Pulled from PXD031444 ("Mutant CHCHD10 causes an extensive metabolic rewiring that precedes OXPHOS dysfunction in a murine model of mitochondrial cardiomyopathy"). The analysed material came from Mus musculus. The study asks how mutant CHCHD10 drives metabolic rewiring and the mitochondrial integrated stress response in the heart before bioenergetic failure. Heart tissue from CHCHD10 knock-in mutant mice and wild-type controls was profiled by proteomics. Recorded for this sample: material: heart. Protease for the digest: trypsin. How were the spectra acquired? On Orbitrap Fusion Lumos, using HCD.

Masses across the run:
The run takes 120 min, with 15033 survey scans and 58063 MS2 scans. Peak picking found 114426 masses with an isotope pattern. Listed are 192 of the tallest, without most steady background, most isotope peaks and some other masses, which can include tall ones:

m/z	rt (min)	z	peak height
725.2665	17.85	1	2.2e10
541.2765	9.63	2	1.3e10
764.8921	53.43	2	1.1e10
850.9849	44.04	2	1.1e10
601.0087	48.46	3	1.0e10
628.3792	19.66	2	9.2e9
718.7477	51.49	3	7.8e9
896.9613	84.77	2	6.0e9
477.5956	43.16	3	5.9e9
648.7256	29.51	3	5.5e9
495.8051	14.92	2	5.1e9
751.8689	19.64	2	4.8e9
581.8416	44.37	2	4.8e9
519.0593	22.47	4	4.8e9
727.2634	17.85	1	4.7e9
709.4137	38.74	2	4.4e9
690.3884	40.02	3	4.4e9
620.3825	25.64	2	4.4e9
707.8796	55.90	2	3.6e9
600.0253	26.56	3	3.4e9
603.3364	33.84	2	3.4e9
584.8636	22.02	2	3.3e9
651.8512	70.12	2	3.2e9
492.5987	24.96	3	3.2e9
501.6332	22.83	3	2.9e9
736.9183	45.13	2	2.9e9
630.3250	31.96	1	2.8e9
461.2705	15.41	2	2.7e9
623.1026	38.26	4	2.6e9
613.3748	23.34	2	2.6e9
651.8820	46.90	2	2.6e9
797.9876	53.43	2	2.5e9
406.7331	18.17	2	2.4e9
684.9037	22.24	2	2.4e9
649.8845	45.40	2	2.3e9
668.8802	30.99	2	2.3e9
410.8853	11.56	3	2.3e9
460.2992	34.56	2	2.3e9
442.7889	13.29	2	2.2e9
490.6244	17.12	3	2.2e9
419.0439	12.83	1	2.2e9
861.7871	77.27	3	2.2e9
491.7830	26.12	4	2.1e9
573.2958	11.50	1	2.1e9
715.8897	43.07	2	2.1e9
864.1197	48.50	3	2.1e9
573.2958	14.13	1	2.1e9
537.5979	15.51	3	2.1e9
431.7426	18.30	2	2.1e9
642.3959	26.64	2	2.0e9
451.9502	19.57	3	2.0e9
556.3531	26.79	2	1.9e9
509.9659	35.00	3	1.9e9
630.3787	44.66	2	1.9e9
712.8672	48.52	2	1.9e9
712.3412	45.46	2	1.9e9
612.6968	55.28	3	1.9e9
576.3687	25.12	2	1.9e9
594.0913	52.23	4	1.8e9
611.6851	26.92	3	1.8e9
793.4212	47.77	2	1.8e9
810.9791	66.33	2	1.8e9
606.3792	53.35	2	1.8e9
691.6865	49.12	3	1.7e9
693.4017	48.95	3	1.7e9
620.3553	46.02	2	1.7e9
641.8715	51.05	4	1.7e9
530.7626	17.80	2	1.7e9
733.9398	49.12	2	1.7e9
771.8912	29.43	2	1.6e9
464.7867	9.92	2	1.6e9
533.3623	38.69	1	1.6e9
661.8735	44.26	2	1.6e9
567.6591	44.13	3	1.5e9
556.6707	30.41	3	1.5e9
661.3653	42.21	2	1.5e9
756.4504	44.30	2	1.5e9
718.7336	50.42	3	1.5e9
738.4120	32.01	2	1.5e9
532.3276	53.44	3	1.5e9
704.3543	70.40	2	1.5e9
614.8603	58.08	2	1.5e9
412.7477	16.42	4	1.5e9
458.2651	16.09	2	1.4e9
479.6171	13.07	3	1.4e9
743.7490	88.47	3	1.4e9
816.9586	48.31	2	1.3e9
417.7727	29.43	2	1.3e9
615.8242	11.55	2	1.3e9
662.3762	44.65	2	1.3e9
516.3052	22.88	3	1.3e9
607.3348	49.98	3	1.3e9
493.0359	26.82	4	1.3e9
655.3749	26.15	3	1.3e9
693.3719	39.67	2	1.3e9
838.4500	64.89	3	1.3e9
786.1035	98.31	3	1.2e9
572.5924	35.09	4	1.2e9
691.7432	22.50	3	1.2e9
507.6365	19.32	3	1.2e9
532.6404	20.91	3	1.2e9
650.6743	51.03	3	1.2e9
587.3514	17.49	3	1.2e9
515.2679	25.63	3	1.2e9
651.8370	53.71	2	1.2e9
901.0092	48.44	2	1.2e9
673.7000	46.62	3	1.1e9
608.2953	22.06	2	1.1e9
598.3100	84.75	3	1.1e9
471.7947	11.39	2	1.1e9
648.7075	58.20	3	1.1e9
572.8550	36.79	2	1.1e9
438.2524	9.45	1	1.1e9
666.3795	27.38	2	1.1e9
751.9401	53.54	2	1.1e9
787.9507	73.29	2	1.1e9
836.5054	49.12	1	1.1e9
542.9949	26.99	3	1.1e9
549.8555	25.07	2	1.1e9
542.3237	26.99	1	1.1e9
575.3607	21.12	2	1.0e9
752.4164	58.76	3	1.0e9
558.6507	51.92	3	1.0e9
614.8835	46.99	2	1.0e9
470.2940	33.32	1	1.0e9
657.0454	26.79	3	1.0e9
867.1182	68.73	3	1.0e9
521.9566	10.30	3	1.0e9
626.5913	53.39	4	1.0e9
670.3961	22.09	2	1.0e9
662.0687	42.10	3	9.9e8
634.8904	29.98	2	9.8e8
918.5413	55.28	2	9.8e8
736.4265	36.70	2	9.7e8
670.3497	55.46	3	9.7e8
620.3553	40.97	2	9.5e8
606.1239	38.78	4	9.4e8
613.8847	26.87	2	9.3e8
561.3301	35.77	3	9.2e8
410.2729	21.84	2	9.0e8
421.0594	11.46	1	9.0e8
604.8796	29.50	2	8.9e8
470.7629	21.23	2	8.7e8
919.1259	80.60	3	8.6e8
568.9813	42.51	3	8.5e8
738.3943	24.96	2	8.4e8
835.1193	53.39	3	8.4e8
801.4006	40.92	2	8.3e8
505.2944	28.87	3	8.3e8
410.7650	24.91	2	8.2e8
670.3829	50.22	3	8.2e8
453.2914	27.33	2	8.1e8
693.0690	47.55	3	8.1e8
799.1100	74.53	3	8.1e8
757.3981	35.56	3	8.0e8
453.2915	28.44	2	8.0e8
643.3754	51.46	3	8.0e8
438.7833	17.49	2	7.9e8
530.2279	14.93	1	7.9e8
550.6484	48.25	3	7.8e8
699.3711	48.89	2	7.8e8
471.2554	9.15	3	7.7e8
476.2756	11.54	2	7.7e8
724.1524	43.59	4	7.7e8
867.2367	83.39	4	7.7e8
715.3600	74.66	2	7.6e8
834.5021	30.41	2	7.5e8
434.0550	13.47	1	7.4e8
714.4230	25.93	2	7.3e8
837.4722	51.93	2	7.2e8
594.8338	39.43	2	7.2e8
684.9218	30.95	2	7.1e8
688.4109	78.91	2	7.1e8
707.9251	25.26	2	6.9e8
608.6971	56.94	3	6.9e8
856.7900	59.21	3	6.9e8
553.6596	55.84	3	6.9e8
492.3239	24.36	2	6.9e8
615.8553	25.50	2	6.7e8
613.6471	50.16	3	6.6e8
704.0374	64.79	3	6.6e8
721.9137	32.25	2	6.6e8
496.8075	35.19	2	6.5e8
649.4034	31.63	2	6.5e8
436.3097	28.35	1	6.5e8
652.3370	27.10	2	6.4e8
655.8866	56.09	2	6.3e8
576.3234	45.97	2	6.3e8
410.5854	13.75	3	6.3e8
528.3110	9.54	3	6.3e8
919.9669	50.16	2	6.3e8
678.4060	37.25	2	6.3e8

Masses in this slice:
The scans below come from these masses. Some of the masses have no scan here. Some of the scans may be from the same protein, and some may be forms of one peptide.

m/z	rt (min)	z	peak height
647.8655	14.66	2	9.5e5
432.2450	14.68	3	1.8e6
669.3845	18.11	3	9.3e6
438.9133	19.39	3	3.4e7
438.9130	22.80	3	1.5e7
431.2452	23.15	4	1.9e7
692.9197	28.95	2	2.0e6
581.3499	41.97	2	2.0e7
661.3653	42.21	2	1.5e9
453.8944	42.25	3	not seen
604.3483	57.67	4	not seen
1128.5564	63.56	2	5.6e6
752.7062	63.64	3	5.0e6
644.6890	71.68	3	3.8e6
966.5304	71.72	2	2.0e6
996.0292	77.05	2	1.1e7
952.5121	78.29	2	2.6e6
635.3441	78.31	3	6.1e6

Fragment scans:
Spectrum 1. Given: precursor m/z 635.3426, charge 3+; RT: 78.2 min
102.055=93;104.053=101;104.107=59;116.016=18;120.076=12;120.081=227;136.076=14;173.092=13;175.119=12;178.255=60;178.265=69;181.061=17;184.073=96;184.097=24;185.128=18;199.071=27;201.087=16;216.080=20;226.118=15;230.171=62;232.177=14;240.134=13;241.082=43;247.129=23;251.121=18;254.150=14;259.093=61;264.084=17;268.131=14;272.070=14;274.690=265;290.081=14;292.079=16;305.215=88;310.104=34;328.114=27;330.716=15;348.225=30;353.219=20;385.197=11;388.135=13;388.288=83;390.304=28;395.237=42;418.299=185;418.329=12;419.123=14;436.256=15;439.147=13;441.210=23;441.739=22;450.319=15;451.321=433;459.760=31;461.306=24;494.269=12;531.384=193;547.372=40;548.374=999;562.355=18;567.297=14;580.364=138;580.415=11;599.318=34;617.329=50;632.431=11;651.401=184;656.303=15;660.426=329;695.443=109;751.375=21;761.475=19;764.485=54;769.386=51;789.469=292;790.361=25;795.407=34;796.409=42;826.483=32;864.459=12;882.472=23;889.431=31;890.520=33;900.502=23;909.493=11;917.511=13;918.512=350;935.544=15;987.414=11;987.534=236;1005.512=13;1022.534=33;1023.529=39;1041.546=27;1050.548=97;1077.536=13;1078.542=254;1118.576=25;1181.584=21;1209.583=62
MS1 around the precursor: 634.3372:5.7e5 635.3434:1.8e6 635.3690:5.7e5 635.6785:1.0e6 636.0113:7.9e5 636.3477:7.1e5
Possible sequences:
1. [TMTpro]-ILEEEC[Carbamidomethyl]MFPK[TMTpro], probability 99%
Assigned peaks:
- 102.055: Imm-E
- 104.053: Imm-M
- 120.081: Imm-F
- 241.082: int(EE-H2O)
- 259.093: int(EE)
- 264.084: int(C[Carbamidomethyl]M-CO)
- 272.070: int(EC[Carbamidomethyl]-H2O)
- 274.690: y2^2
- 290.081: int(EC[Carbamidomethyl])
- 292.079: int(C[Carbamidomethyl]M)
- 305.215: intact tag
- 348.225: y3^2
- 388.135: int(EEE)
- 390.304: a1
- 418.299: b1
- 419.123: int(EEC[Carbamidomethyl])
- 439.147: int(C[Carbamidomethyl]MF)
- 451.321: y1
- 531.384: b2
- 548.374: y2
- 632.431: a3
- 660.426: b3
- 695.443: y3
- 761.475: a4
- 789.469: b4
- 826.483: y4
- 890.520: a5
- 900.502: b5-H2O
- 918.512: b5
- 1050.548: a6
- 1078.542: b6
- 1181.584: a7
- 1209.583: b7

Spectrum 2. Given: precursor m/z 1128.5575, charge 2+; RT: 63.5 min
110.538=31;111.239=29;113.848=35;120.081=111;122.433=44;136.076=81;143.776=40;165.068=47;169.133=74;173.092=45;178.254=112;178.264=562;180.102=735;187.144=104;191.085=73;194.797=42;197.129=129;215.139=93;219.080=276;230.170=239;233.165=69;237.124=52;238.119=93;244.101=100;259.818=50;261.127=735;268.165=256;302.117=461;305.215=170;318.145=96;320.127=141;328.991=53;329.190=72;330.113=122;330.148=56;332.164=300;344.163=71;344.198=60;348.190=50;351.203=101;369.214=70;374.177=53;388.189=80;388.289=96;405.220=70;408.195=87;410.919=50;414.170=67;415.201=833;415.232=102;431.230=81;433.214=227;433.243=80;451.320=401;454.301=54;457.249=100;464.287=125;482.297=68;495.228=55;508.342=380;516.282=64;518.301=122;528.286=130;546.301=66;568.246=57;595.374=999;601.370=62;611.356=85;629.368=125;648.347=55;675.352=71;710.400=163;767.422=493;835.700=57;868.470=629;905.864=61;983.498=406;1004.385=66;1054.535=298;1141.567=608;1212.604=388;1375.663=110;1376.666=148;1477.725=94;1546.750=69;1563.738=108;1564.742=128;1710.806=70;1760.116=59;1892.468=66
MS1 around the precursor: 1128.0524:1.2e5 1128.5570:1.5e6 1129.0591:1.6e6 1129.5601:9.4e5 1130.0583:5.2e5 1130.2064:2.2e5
Possible sequences:
1. LM[Oxidation]ATLFSTYASADTGDSGK[TMTpro], probability 99%
Assigned peaks:
- 120.081: Imm-F
- 136.076: Imm-Y
- 173.092: int(AT)
- 187.144: int(TL-CO)
- 191.085: int(M[Oxidation]A-CO)
- 197.129: b2-CH4SO
- 215.139: int(TL)
- 219.080: int(M[Oxidation]A)
- 261.127: b2
- 268.165: b3-CH4SO
- 302.117: int(M[Oxidation]AT-H2O)
- 305.215: intact tag
- 320.127: int(M[Oxidation]AT)
- 332.164: b3
- 348.190: int(LFS)
- 369.214: b4-CH4SO
- 405.220: a4
- 415.201: b4-H2O
- 433.214: b4
- 433.243: int(ATLF)
- 451.320: y1
- 482.297: b5-CH4SO
- 508.342: y2
- 518.301: a5
- 528.286: b5-H2O
- 546.301: b5
- 595.374: y3
- 629.368: b6-CH4SO
- 675.352: b6-H2O
- 710.400: y4
- 767.422: y5
- 868.470: y6
- 983.498: y7
- 1054.535: y8
- 1141.567: y9
- 1212.604: y10
- 1375.663: y11
- 1376.666: y11 isotope
- 1563.738: y13
- 1564.742: y13 isotope
- 1710.806: y14

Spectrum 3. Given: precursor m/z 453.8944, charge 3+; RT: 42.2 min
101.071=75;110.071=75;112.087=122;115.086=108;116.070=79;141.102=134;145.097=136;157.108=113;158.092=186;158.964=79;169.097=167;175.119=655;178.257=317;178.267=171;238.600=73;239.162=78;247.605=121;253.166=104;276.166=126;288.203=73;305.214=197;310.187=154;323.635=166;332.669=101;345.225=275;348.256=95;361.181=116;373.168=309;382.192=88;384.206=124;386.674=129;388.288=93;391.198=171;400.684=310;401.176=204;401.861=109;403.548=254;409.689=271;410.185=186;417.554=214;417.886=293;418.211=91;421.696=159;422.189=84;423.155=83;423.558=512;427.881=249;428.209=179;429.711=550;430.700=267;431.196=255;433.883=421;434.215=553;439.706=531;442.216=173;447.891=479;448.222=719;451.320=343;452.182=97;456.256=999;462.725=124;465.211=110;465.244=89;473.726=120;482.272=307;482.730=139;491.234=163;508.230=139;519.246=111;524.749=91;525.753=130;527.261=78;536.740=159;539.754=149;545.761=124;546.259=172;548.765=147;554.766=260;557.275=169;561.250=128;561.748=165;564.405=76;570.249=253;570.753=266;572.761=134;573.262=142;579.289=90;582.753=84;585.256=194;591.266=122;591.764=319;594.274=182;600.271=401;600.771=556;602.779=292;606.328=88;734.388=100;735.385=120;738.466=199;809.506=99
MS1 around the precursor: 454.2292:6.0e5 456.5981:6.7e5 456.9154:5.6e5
Possible sequences:
1. [TMTpro]-C[Carbamidomethyl]NGVLEGIR, carrying a calcium ion in place of two protons (+37.947 Da) at an undetermined site, probability 90%
Assigned peaks:
- 112.087: Imm-R-NH3
- 157.108: y1-H2O
- 158.092: y1-NH3
- 175.119: y1
- 247.605: y4-H2O^2
- 288.203: y2
- 305.214: intact tag
- 345.225: y3
- 382.192: y7-H2O^2
- 391.198: y7^2
- 439.706: y8-NH3^2
- 447.891: precursor-H2O^3
- 448.222: y8^2
- 465.244: b1
- 579.289: b2
- 735.385: b4

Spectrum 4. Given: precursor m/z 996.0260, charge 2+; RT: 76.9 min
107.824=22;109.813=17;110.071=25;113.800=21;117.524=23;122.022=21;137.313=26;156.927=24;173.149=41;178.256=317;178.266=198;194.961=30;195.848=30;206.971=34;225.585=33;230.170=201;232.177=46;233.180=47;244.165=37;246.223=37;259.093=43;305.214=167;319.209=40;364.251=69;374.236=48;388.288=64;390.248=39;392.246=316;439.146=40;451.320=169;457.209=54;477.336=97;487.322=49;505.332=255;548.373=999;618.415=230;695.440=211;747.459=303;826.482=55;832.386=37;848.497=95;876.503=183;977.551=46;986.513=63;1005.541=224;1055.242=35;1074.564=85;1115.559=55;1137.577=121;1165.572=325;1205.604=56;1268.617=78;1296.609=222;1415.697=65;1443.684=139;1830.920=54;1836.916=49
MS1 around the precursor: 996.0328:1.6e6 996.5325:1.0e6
Against scan 1, this peptide measures about 87.03 Da heavier. Recurring here: that scan's y1, y2, y3 and y4. Moved by the same mass: scan 1's b1 to 505.332 (b2 here), b2 to 618.415 (b3 here), b3 to 747.459 (b4 here), b4 to 876.503 (b5 here), b5 to 1005.541 (b6 here).
Possible sequences:
1. [TMTpro]-SILEEEC[Carbamidomethyl]MFPK[TMTpro], probability 99%
Assigned peaks:
- 259.093: int(EE)
- 305.214: intact tag
- 364.251: a1
- 392.246: b1
- 439.146: int(C[Carbamidomethyl]MF)
- 451.320: y1
- 477.336: a2
- 487.322: b2-H2O
- 505.332: b2
- 548.373: y2
- 618.415: b3
- 695.440: y3
- 747.459: b4
- 826.482: y4
- 876.503: b5
- 977.551: a6
- 986.513: y5
- 1005.541: b6
- 1115.559: y6
- 1137.577: a7
- 1165.572: b7
- 1268.617: a8
- 1296.609: b8
- 1443.684: b9

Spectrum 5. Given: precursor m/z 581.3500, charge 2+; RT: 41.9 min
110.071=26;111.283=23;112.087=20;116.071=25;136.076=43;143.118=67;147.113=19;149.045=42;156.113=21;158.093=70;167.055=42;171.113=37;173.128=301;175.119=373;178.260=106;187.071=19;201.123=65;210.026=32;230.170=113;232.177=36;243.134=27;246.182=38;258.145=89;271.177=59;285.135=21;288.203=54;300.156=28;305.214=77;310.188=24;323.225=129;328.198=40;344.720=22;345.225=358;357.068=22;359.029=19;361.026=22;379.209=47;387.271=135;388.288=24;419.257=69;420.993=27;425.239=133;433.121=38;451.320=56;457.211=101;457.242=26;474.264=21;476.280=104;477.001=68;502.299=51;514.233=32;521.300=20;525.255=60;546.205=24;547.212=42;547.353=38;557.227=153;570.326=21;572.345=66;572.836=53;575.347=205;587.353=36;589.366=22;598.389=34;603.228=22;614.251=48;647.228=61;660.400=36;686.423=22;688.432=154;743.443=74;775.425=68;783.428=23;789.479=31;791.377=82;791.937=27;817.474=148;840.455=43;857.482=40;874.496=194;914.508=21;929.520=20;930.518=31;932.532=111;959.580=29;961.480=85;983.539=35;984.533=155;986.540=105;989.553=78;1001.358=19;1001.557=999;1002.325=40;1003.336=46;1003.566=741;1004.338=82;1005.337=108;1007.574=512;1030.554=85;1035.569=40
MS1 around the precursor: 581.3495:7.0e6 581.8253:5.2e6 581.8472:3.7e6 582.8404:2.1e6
Compared with scan 3, this peptide measures about 197.98 Da lighter. The peaks in common include that scan's y1, y2 and y3.
Possible sequences:
1. [TMTpro]-NGVLEGIR, probability 99%
Assigned peaks:
- 112.087: Imm-R-NH3
- 158.093: y1-NH3
- 175.119: y1
- 271.177: y2-NH3
- 288.203: y2
- 300.156: int(LEG)
- 305.214: intact tag
- 328.198: y3-NH3
- 345.225: y3
- 419.257: b1
- 457.242: y4-NH3
- 474.264: y4
- 476.280: b2
- 547.353: a3
- 570.326: y5-NH3
- 572.345: precursor-H2O^2
- 572.836: precursor-NH3^2
- 575.347: b3
- 587.353: y5
- 686.423: y6
- 688.432: b4
- 743.443: y7
- 789.479: a5
- 817.474: b5
- 874.496: b6

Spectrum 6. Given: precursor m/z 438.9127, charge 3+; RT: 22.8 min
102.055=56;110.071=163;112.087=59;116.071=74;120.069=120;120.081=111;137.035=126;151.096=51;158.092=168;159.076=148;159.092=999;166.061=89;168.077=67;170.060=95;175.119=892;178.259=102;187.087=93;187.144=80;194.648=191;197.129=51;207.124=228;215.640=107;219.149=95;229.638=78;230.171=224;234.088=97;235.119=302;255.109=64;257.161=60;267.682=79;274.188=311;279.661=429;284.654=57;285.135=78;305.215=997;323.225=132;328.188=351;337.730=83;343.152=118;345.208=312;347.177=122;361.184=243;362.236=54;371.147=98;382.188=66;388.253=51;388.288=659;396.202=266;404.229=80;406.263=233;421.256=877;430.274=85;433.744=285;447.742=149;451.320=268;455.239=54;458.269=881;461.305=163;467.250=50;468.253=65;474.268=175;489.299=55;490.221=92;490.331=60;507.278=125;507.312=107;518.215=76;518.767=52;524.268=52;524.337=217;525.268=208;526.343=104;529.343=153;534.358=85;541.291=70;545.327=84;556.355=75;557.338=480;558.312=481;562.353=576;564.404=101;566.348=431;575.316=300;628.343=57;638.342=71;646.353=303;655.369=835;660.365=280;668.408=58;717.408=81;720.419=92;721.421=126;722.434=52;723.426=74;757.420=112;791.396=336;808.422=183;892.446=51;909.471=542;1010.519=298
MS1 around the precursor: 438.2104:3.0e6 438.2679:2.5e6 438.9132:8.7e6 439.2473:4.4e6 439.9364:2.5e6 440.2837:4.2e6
Possible sequences:
1. [TMTpro]-TTH[Oxidation]PHFVR, probability 90%
Assigned peaks:
- 110.071: Imm-H
- 112.087: Imm-R-NH3
- 120.081: Imm-F
- 158.092: y1-NH3
- 175.119: y1
- 257.161: y2-NH3
- 274.188: y2
- 279.661: y4^2
- 305.215: intact tag
- 328.188: y5^2
- 382.188: int(PHF)
- 396.202: y6-NH3^2
- 404.229: y3-NH3
- 406.263: b1
- 421.256: y3
- 447.742: b5^2
- 455.239: y7^2
- 489.299: b2-H2O
- 507.312: b2
- 541.291: y4-NH3
- 558.312: y4
- 638.342: y5-NH3
- 655.369: y5
- 660.365: b3
- 757.420: b4
- 791.396: y6-NH3
- 808.422: y6
- 892.446: y7-NH3
- 909.471: y7

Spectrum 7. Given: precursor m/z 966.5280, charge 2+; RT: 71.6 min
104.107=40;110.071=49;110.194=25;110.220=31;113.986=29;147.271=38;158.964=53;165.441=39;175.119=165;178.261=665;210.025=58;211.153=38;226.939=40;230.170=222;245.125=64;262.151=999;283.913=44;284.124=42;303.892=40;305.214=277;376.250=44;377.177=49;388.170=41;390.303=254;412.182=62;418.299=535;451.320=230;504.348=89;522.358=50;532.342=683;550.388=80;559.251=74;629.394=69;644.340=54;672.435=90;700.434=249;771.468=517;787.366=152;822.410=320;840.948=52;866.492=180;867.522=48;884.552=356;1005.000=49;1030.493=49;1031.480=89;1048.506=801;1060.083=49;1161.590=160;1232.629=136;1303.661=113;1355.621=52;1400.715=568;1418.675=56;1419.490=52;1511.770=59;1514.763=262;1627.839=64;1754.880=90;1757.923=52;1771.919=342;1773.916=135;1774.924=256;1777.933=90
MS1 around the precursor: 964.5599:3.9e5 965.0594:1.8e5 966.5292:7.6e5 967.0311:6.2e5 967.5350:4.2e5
Possible sequences:
1. [TMTpro]-LNPAAIPEGQFIDSR, probability 99%
Assigned peaks:
- 175.119: y1
- 245.125: y2-NH3
- 262.151: y2
- 284.124: int(PEG)
- 305.214: intact tag
- 377.177: y3
- 390.303: a1
- 412.182: int(PEGQ)
- 418.299: b1
- 504.348: a2
- 532.342: b2
- 559.251: int(PEGQF)
- 629.394: b3
- 672.435: a4
- 700.434: b4
- 771.468: b5
- 822.410: y7
- 867.522: b6-NH3
- 884.552: b6
- 1030.493: y9-H2O
- 1031.480: y9-NH3
- 1048.506: y9
- 1161.590: y10
- 1232.629: y11
- 1303.661: y12
- 1400.715: y13
- 1514.763: y14

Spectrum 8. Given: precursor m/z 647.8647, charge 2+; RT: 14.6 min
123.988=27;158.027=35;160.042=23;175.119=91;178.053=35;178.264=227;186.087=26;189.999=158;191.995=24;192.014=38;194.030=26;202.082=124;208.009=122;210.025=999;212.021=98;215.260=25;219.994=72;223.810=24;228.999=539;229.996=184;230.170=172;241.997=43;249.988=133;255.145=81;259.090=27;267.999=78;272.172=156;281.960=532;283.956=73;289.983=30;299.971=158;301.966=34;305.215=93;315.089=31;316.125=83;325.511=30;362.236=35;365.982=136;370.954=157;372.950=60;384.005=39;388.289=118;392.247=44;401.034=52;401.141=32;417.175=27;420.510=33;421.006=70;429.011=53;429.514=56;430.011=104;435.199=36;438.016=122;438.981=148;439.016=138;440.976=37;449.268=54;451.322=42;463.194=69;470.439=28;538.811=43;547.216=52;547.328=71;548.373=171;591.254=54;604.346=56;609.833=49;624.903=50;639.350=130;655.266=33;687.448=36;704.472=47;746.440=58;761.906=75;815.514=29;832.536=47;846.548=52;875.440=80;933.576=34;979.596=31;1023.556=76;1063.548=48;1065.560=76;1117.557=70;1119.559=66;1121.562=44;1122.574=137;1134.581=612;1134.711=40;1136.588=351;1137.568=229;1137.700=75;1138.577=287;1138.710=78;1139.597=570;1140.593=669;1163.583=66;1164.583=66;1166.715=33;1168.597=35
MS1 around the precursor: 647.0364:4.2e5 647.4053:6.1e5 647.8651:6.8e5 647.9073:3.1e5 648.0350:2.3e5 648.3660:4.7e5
Possible sequences:
1. SNNFQK[TMTpro]PR, probability 90%
Assigned peaks:
- 175.119: y1
- 202.082: b2
- 255.145: y2-NH3
- 272.172: y2
- 305.215: intact tag
- 316.125: b3
- 435.199: a4
- 463.194: b4
- 538.811: y6-NH3^2
- 547.328: y6^2
- 591.254: b5
- 604.346: y7^2
- 639.350: precursor-NH3^2
- 687.448: y3-NH3
- 704.472: y3
- 815.514: y4-NH3
- 832.536: y4
- 979.596: y5
- 1023.556: b6

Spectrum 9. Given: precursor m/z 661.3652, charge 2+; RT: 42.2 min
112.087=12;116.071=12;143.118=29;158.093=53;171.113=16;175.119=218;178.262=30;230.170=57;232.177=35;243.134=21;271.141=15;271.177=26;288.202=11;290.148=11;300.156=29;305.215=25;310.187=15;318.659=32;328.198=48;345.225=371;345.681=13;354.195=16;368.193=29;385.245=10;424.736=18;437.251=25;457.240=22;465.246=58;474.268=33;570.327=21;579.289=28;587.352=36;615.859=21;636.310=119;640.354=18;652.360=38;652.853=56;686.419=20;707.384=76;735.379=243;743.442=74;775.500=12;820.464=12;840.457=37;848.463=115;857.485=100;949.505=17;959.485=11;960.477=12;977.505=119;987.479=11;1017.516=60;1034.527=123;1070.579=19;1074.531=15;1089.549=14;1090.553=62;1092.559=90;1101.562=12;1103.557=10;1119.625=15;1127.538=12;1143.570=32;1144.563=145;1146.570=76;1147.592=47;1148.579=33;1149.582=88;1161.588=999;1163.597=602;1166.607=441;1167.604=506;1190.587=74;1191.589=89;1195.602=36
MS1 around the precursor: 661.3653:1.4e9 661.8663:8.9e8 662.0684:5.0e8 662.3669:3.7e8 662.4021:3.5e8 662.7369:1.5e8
Compared with scan 3, this peptide measures about 37.95 Da lighter. The peaks in common include that scan's b1, b2, b4, y1, y2 and y3.
Possible sequences:
1. [TMTpro]-C[Carbamidomethyl]NGVLEGIR, probability 99%
Assigned peaks:
- 112.087: Imm-R-NH3
- 158.093: y1-NH3
- 175.119: y1
- 271.141: int(NGV)
- 271.177: y2-NH3
- 288.202: y2
- 300.156: int(LEG)
- 305.215: intact tag
- 328.198: y3-NH3
- 345.225: y3
- 437.251: a1
- 457.240: y4-NH3
- 465.246: b1
- 474.268: y4
- 570.327: y5-NH3
- 579.289: b2
- 587.352: y5
- 636.310: b3
- 652.360: precursor-H2O^2
- 652.853: precursor-NH3^2
- 686.419: y6
- 707.384: a4
- 735.379: b4
- 743.442: y7
- 820.464: a5
- 840.457: y8-NH3
- 848.463: b5
- 857.485: y8
- 949.505: a6
- 960.477: b6-NH3
- 977.505: b6
- 1034.527: b7

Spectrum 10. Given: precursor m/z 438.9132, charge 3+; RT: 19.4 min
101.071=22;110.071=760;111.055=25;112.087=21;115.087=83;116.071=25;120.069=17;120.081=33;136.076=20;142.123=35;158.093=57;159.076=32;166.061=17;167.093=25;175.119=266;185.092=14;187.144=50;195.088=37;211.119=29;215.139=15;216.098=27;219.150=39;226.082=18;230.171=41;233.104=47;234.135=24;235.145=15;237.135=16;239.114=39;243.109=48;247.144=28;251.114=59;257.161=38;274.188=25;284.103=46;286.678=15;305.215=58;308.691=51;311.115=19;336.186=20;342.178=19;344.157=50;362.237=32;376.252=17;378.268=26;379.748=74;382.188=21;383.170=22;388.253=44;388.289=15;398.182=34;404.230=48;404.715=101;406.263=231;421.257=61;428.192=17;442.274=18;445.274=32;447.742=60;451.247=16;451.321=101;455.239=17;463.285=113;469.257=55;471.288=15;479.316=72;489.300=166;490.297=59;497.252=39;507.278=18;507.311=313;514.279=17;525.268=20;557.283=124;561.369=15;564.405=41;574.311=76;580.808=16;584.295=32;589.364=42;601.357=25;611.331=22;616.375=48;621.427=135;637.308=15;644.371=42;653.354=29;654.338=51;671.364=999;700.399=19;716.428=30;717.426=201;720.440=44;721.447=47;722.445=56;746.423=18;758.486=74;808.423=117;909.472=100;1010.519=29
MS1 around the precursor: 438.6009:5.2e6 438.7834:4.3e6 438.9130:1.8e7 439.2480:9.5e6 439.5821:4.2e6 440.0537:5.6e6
The same precursor as scan 6, but 3 min earlier. A modification may sit on another residue here, which would move the fragments between the two sites. Shared peaks include scan 6's b2, b5^2, y1, y2, y3, y6, y7 and y7^2.
Possible sequences:
1. [TMTpro]-TTHPH[Oxidation]FVR, probability 75%
2. something else, probability 25%
Assigned peaks:
- 110.071: Imm-H
- 112.087: Imm-R-NH3
- 120.081: Imm-F
- 158.093: y1-NH3
- 175.119: y1
- 211.119: int(TH-CO)
- 219.150: int(FV-CO)
- 239.114: int(TH)
- 247.144: int(FV)
- 251.114: int(PH[Oxidation])
- 257.161: y2-NH3
- 274.188: y2
- 305.215: intact tag
- 336.186: y5^2
- 378.268: a1
- 398.182: int(PH[Oxidation]F)
- 404.230: y3-NH3
- 404.715: y6^2
- 406.263: b1
- 421.257: y3
- 447.742: b5^2
- 455.239: y7^2
- 479.316: a2
- 489.300: b2-H2O
- 497.252: int(PH[Oxidation]FV)
- 507.311: b2
- 557.283: y4-NH3
- 574.311: y4
- 616.375: a3
- 644.371: b3
- 654.338: y5-NH3
- 671.364: y5
- 808.423: y6
- 909.472: y7

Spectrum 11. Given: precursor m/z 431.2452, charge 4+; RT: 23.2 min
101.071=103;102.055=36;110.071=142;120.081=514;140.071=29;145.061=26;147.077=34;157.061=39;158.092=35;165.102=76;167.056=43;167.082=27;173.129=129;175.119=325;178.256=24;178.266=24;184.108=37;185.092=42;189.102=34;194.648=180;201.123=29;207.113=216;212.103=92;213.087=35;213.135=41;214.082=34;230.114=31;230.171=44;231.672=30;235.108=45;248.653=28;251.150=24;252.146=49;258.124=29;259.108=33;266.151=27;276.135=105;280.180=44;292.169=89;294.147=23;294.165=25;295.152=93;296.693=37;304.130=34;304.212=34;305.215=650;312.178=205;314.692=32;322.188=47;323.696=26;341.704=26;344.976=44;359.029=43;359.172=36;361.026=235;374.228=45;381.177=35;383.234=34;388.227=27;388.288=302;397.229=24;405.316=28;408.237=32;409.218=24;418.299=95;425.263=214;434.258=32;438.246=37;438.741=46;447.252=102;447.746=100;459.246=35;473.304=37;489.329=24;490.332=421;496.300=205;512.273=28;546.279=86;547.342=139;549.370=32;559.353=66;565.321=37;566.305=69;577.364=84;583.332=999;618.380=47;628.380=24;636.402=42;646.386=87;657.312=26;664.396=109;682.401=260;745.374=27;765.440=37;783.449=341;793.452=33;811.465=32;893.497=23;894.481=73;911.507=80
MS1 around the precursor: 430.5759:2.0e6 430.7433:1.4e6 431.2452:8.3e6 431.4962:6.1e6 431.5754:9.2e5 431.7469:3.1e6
Possible sequences:
1. K[TMTpro]GSSFQTVSALHR, probability 70%
2. [TMTpro]-KGSSFQTVSALHR, probability 30%
Positional isomers that this scan does not fully resolve.
Assigned peaks for the first candidate:
- 101.071: Imm-Q
- 110.071: Imm-H
- 120.081: Imm-F
- 145.061: int(GS)
- 158.092: y1-NH3
- 173.129: int(TV-CO)
- 175.119: y1
- 201.123: int(TV)
- 207.113: int(SF-CO)
- 212.103: int(QT-H2O)
- 213.135: y3^2
- 230.114: int(QT)
- 235.108: int(SF)
- 248.653: y4^2
- 251.150: int(LH)
- 276.135: int(FQ)
- 280.180: b3-H2O^2
- 292.169: y5^2
- 294.165: y2-H2O
- 295.152: y2-NH3
- 305.215: intact tag
- 312.178: y2
- 322.188: int(ALH)
- 323.696: b4-H2O^2
- 341.704: y6^2
- 397.229: b5-H2O^2
- 405.316: a1
- 408.237: y3-NH3
- 409.218: int(SALH)
- 425.263: y3
- 447.252: y8-H2O^2
- 447.746: y8-NH3^2
- 473.304: b2-NH3
- 490.332: b2
- 496.300: y4
- 512.273: b7-NH3^2
- 549.370: a3
- 559.353: b3-H2O
- 565.321: y5-H2O
- 566.305: y5-NH3
- 577.364: b3
- 583.332: y5
- 636.402: a4
- 646.386: b4-H2O
- 664.396: b4
- 682.401: y6
- 765.440: y7-H2O
- 783.449: y7
- 793.452: b5-H2O
- 811.465: b5
- 893.497: y8-H2O
- 894.481: y8-NH3
- 911.507: y8

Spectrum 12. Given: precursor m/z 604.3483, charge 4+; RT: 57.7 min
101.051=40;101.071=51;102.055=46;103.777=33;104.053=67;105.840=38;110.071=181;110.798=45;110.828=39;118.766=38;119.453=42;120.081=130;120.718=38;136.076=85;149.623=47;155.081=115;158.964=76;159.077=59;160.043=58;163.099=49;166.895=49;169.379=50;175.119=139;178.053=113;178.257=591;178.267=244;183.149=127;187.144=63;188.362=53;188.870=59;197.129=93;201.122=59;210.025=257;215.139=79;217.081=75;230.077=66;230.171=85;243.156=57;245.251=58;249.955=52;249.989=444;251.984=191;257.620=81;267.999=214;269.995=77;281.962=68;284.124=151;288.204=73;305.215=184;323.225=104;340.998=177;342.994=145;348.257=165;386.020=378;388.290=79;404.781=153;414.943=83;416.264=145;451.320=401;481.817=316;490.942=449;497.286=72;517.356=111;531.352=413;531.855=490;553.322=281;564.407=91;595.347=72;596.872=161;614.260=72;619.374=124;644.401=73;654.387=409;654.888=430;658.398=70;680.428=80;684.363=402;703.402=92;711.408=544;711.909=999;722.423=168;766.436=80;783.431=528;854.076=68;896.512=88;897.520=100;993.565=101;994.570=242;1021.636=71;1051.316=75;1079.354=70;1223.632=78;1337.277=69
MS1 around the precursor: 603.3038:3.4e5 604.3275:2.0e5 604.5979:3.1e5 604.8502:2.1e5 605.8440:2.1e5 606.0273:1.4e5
Possible sequences:
1. [TMTpro]-K[TMTpro]APGVMDNPLVMHQLR, probability 99%
Assigned peaks:
- 101.071: Imm-Q
- 104.053: Imm-M
- 110.071: Imm-H
- 175.119: y1
- 288.204: y2
- 305.215: intact tag
- 404.781: b2^2
- 416.264: y3
- 481.817: b4^2
- 497.286: y8^2
- 531.352: b5^2
- 531.855: b5^2 isotope
- 553.322: y4
- 596.872: b6^2
- 614.260: int(PGVMDN)
- 654.387: b7^2
- 654.888: b7^2 isotope
- 684.363: y5
- 711.408: b8^2
- 783.431: y6
- 896.512: y7
- 897.520: y7 isotope
- 993.565: y8

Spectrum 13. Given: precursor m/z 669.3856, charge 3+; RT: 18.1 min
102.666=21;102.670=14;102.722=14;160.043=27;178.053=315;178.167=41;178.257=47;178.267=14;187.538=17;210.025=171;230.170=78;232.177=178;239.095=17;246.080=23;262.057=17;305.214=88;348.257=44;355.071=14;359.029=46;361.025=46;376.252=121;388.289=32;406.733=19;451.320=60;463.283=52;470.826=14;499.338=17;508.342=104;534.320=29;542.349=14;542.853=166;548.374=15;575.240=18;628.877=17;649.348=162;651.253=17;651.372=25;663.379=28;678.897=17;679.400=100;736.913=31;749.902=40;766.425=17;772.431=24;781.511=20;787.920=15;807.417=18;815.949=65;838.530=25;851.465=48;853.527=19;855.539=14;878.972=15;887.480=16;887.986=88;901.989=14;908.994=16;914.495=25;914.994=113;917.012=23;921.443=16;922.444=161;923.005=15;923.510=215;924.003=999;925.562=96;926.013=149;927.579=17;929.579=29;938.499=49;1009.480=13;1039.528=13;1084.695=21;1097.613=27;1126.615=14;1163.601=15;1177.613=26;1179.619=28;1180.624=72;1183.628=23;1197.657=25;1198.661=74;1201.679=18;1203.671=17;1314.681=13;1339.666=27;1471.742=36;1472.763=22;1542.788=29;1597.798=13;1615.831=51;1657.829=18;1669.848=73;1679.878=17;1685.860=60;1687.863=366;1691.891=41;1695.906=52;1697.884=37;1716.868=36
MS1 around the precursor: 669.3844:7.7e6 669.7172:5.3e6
Possible sequences:
1. [TMTpro]-ASADTGDSGK[TMTpro]GK[TMTpro], probability 99%
Assigned peaks:
- 305.214: intact tag
- 348.257: a1
- 376.252: b1
- 451.320: y1
- 463.283: b2
- 470.826: y3^2
- 499.338: y4^2
- 508.342: y2
- 534.320: b3
- 542.853: y5^2
- 628.877: y7^2
- 649.348: b4
- 663.379: precursor-H2O^3
- 679.400: y8^2
- 736.913: y9^2
- 749.902: b10^2
- 772.431: y10^2
- 807.417: b6
- 815.949: y11^2
- 922.444: b7
- 1009.480: b8
- 1084.695: y5

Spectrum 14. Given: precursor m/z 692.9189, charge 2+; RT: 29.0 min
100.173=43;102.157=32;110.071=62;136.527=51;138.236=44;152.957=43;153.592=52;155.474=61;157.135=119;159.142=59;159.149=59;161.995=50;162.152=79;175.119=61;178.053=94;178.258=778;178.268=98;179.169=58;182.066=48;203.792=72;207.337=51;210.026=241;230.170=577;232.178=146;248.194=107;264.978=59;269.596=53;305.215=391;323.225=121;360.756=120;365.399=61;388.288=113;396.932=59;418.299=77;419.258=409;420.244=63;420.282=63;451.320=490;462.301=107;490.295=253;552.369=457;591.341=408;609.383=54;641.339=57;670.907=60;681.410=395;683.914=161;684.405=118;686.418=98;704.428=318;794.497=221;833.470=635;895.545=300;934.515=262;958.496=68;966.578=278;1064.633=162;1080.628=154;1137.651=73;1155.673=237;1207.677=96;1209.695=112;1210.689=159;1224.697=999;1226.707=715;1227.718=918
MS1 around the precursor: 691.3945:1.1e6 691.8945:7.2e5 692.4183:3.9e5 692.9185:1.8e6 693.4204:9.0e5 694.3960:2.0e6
Possible sequences:
1. [TMTpro]-NATLETK[TMTpro], probability 99%
Assigned peaks:
- 305.215: intact tag
- 419.258: b1
- 451.320: y1
- 462.301: a2
- 490.295: b2
- 552.369: y2
- 591.341: b3
- 681.410: y3
- 683.914: precursor-H2O^2
- 684.405: precursor-NH3^2
- 686.418: b4-H2O
- 704.428: b4
- 794.497: y4
- 833.470: b5
- 895.545: y5
- 934.515: b6
- 966.578: y6

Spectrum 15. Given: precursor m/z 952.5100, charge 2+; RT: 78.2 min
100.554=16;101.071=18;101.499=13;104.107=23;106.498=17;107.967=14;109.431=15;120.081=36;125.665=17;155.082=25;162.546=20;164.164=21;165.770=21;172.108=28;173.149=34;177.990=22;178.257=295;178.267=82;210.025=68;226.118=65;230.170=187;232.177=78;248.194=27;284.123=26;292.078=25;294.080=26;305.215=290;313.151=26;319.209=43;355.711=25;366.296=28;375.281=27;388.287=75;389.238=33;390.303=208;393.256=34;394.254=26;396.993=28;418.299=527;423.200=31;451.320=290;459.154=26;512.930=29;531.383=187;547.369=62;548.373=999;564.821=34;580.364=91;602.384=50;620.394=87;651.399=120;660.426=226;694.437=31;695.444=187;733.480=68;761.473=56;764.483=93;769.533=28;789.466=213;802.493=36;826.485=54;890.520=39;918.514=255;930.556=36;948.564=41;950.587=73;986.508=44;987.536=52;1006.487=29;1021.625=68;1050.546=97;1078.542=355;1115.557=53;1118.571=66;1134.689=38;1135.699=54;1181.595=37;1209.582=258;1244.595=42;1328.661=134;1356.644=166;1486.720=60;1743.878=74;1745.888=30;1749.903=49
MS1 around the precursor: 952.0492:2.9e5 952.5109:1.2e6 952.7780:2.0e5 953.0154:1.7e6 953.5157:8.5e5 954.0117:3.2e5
The same neutral mass as scan 1, in a different charge state and at about the same time. The peaks in common include scan 1's b4, b5, b6, b7, y1, y2, y3 and y4.
Possible sequences:
1. [TMTpro]-ILEEEC[Carbamidomethyl]MFPK[TMTpro], probability 99%
Assigned peaks:
- 120.081: Imm-F
- 292.078: int(C[Carbamidomethyl]M)
- 305.215: intact tag
- 390.303: a1
- 418.299: b1
- 451.320: y1
- 531.383: b2
- 548.373: y2
- 660.426: b3
- 695.444: y3
- 761.473: a4
- 789.466: b4
- 826.485: y4
- 890.520: a5
- 918.514: b5
- 986.508: y5
- 1050.546: a6
- 1078.542: b6
- 1115.557: y6
- 1181.595: a7
- 1209.582: b7
- 1244.595: y7
- 1328.661: a8
- 1356.644: b8
- 1486.720: y9

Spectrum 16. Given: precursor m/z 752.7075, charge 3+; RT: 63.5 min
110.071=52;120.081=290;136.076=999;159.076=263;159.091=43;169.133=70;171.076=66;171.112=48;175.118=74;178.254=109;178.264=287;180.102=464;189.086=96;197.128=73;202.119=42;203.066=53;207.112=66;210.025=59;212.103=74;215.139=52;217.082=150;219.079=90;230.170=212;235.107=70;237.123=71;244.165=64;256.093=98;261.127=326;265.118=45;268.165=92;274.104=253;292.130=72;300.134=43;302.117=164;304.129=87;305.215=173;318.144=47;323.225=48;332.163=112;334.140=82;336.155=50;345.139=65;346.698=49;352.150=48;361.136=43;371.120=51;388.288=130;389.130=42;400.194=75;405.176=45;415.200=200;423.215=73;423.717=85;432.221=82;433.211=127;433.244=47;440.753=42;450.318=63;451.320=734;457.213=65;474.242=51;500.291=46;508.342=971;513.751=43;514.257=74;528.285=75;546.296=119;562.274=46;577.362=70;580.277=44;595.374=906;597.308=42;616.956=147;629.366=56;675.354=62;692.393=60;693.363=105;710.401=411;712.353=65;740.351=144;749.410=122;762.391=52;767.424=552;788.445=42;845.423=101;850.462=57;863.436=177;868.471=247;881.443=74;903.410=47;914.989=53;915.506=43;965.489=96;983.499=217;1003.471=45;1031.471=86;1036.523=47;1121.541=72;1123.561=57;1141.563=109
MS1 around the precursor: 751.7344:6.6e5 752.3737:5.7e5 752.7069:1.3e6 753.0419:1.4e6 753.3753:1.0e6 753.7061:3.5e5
The same neutral mass as scan 2, at another charge and at about the same time. Shared peaks include scan 2's y1, y2, y3, y4, y5, y6, y7 and y9.
Possible sequences:
1. LM[Oxidation]ATLFSTYASADTGDSGK[TMTpro], probability 99%
Assigned peaks:
- 120.081: Imm-F
- 136.076: Imm-Y
- 159.076: int(AS)
- 171.076: int(ST-H2O)
- 189.086: int(ST)
- 197.128: b2-CH4SO
- 203.066: int(DS)
- 207.112: int(FS-CO)
- 215.139: int(TL)
- 217.082: int(DT)
- 219.079: int(M[Oxidation]A)
- 235.107: int(FS)
- 237.123: int(TY-CO)
- 256.093: int(SAD-H2O)
- 261.127: b2
- 265.118: int(TY)
- 268.165: b3-CH4SO
- 274.104: int(SAD)
- 305.215: intact tag
- 318.144: int(FST-H2O)
- 332.163: b3
- 334.140: int(STY-H2O)
- 336.155: int(FST)
- 345.139: int(ASAD)
- 346.698: y4-H2O^2
- 352.150: int(STY)
- 361.136: int(TGDS)
- 389.130: int(DTGD)
- 415.200: b4-H2O
- 433.211: b4
- 433.244: int(ATLF)
- 451.320: y1
- 508.342: y2
- 528.285: b5-H2O
- 546.296: b5
- 577.362: y3-H2O
- 595.374: y3
- 629.366: b6-CH4SO
- 675.354: b6-H2O
- 692.393: y4-H2O
- 693.363: b6
- 710.401: y4
- 749.410: y5-H2O
- 762.391: b7-H2O
- 767.424: y5
- 850.462: y6-H2O
- 863.436: b8-H2O
- 868.471: y6
- 881.443: b8
- 965.489: y7-H2O
- 983.499: y7
- 1036.523: y8-H2O
- 1123.561: y9-H2O
- 1141.563: y9

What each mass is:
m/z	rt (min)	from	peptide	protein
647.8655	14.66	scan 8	SNNFQK[TMTpro]PR	Myh6 (or a close relative)
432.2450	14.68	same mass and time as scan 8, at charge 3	SNNFQK[TMTpro]PR	Myh6 (or a close relative)
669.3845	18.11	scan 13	[TMTpro]-ASADTGDSGK[TMTpro]GK[TMTpro]	Myh6
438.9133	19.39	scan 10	[TMTpro]-TTHPH[Oxidation]FVR (uncertain)	Myh6 (or a close relative), if the peptide is right
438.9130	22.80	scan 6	[TMTpro]-TTH[Oxidation]PHFVR	Myh6 (or a close relative)
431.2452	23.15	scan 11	K[TMTpro]GSSFQTVSALHR (site uncertain)	Myh6 (or a close relative)
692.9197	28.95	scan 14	[TMTpro]-NATLETK[TMTpro]	Myh6 (or a close relative)
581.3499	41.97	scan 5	[TMTpro]-NGVLEGIR	Myh6 (or a close relative)
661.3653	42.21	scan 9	[TMTpro]-C[Carbamidomethyl]NGVLEGIR	Myh6 (or a close relative)
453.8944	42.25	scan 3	[TMTpro]-C[Carbamidomethyl]NGVLEGIR with a calcium ion in place of two protons (+37.947 Da); the site is not settled	Myh6 (or a close relative)
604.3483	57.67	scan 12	[TMTpro]-K[TMTpro]APGVMDNPLVMHQLR	Myh6
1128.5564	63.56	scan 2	LM[Oxidation]ATLFSTYASADTGDSGK[TMTpro]	Myh6
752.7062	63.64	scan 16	LM[Oxidation]ATLFSTYASADTGDSGK[TMTpro]	Myh6
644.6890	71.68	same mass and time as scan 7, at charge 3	[TMTpro]-LNPAAIPEGQFIDSR	Myh6 (or a close relative)
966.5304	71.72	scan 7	[TMTpro]-LNPAAIPEGQFIDSR	Myh6 (or a close relative)
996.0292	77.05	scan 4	[TMTpro]-SILEEEC[Carbamidomethyl]MFPK[TMTpro]	Myh6 (or a close relative)
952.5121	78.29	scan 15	[TMTpro]-ILEEEC[Carbamidomethyl]MFPK[TMTpro]	Myh6 (or a close relative)
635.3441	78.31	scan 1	[TMTpro]-ILEEEC[Carbamidomethyl]MFPK[TMTpro]	Myh6 (or a close relative)

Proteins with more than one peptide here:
- Scans 1, 2, 3, 4, 5, 6, 7, 8, 9, 11, 12, 13, 14, 15 and 16: 12 peptides of Myosin-6 (Myh6, Q02566). These scans cover residues 445-451, 533-543, 561-568, 617-637, 642-654, 666-673, 681-705 and 727-741 of its 1938 residues. 9 of the peptides could also come from a close relative. Scan 10 may belong here too.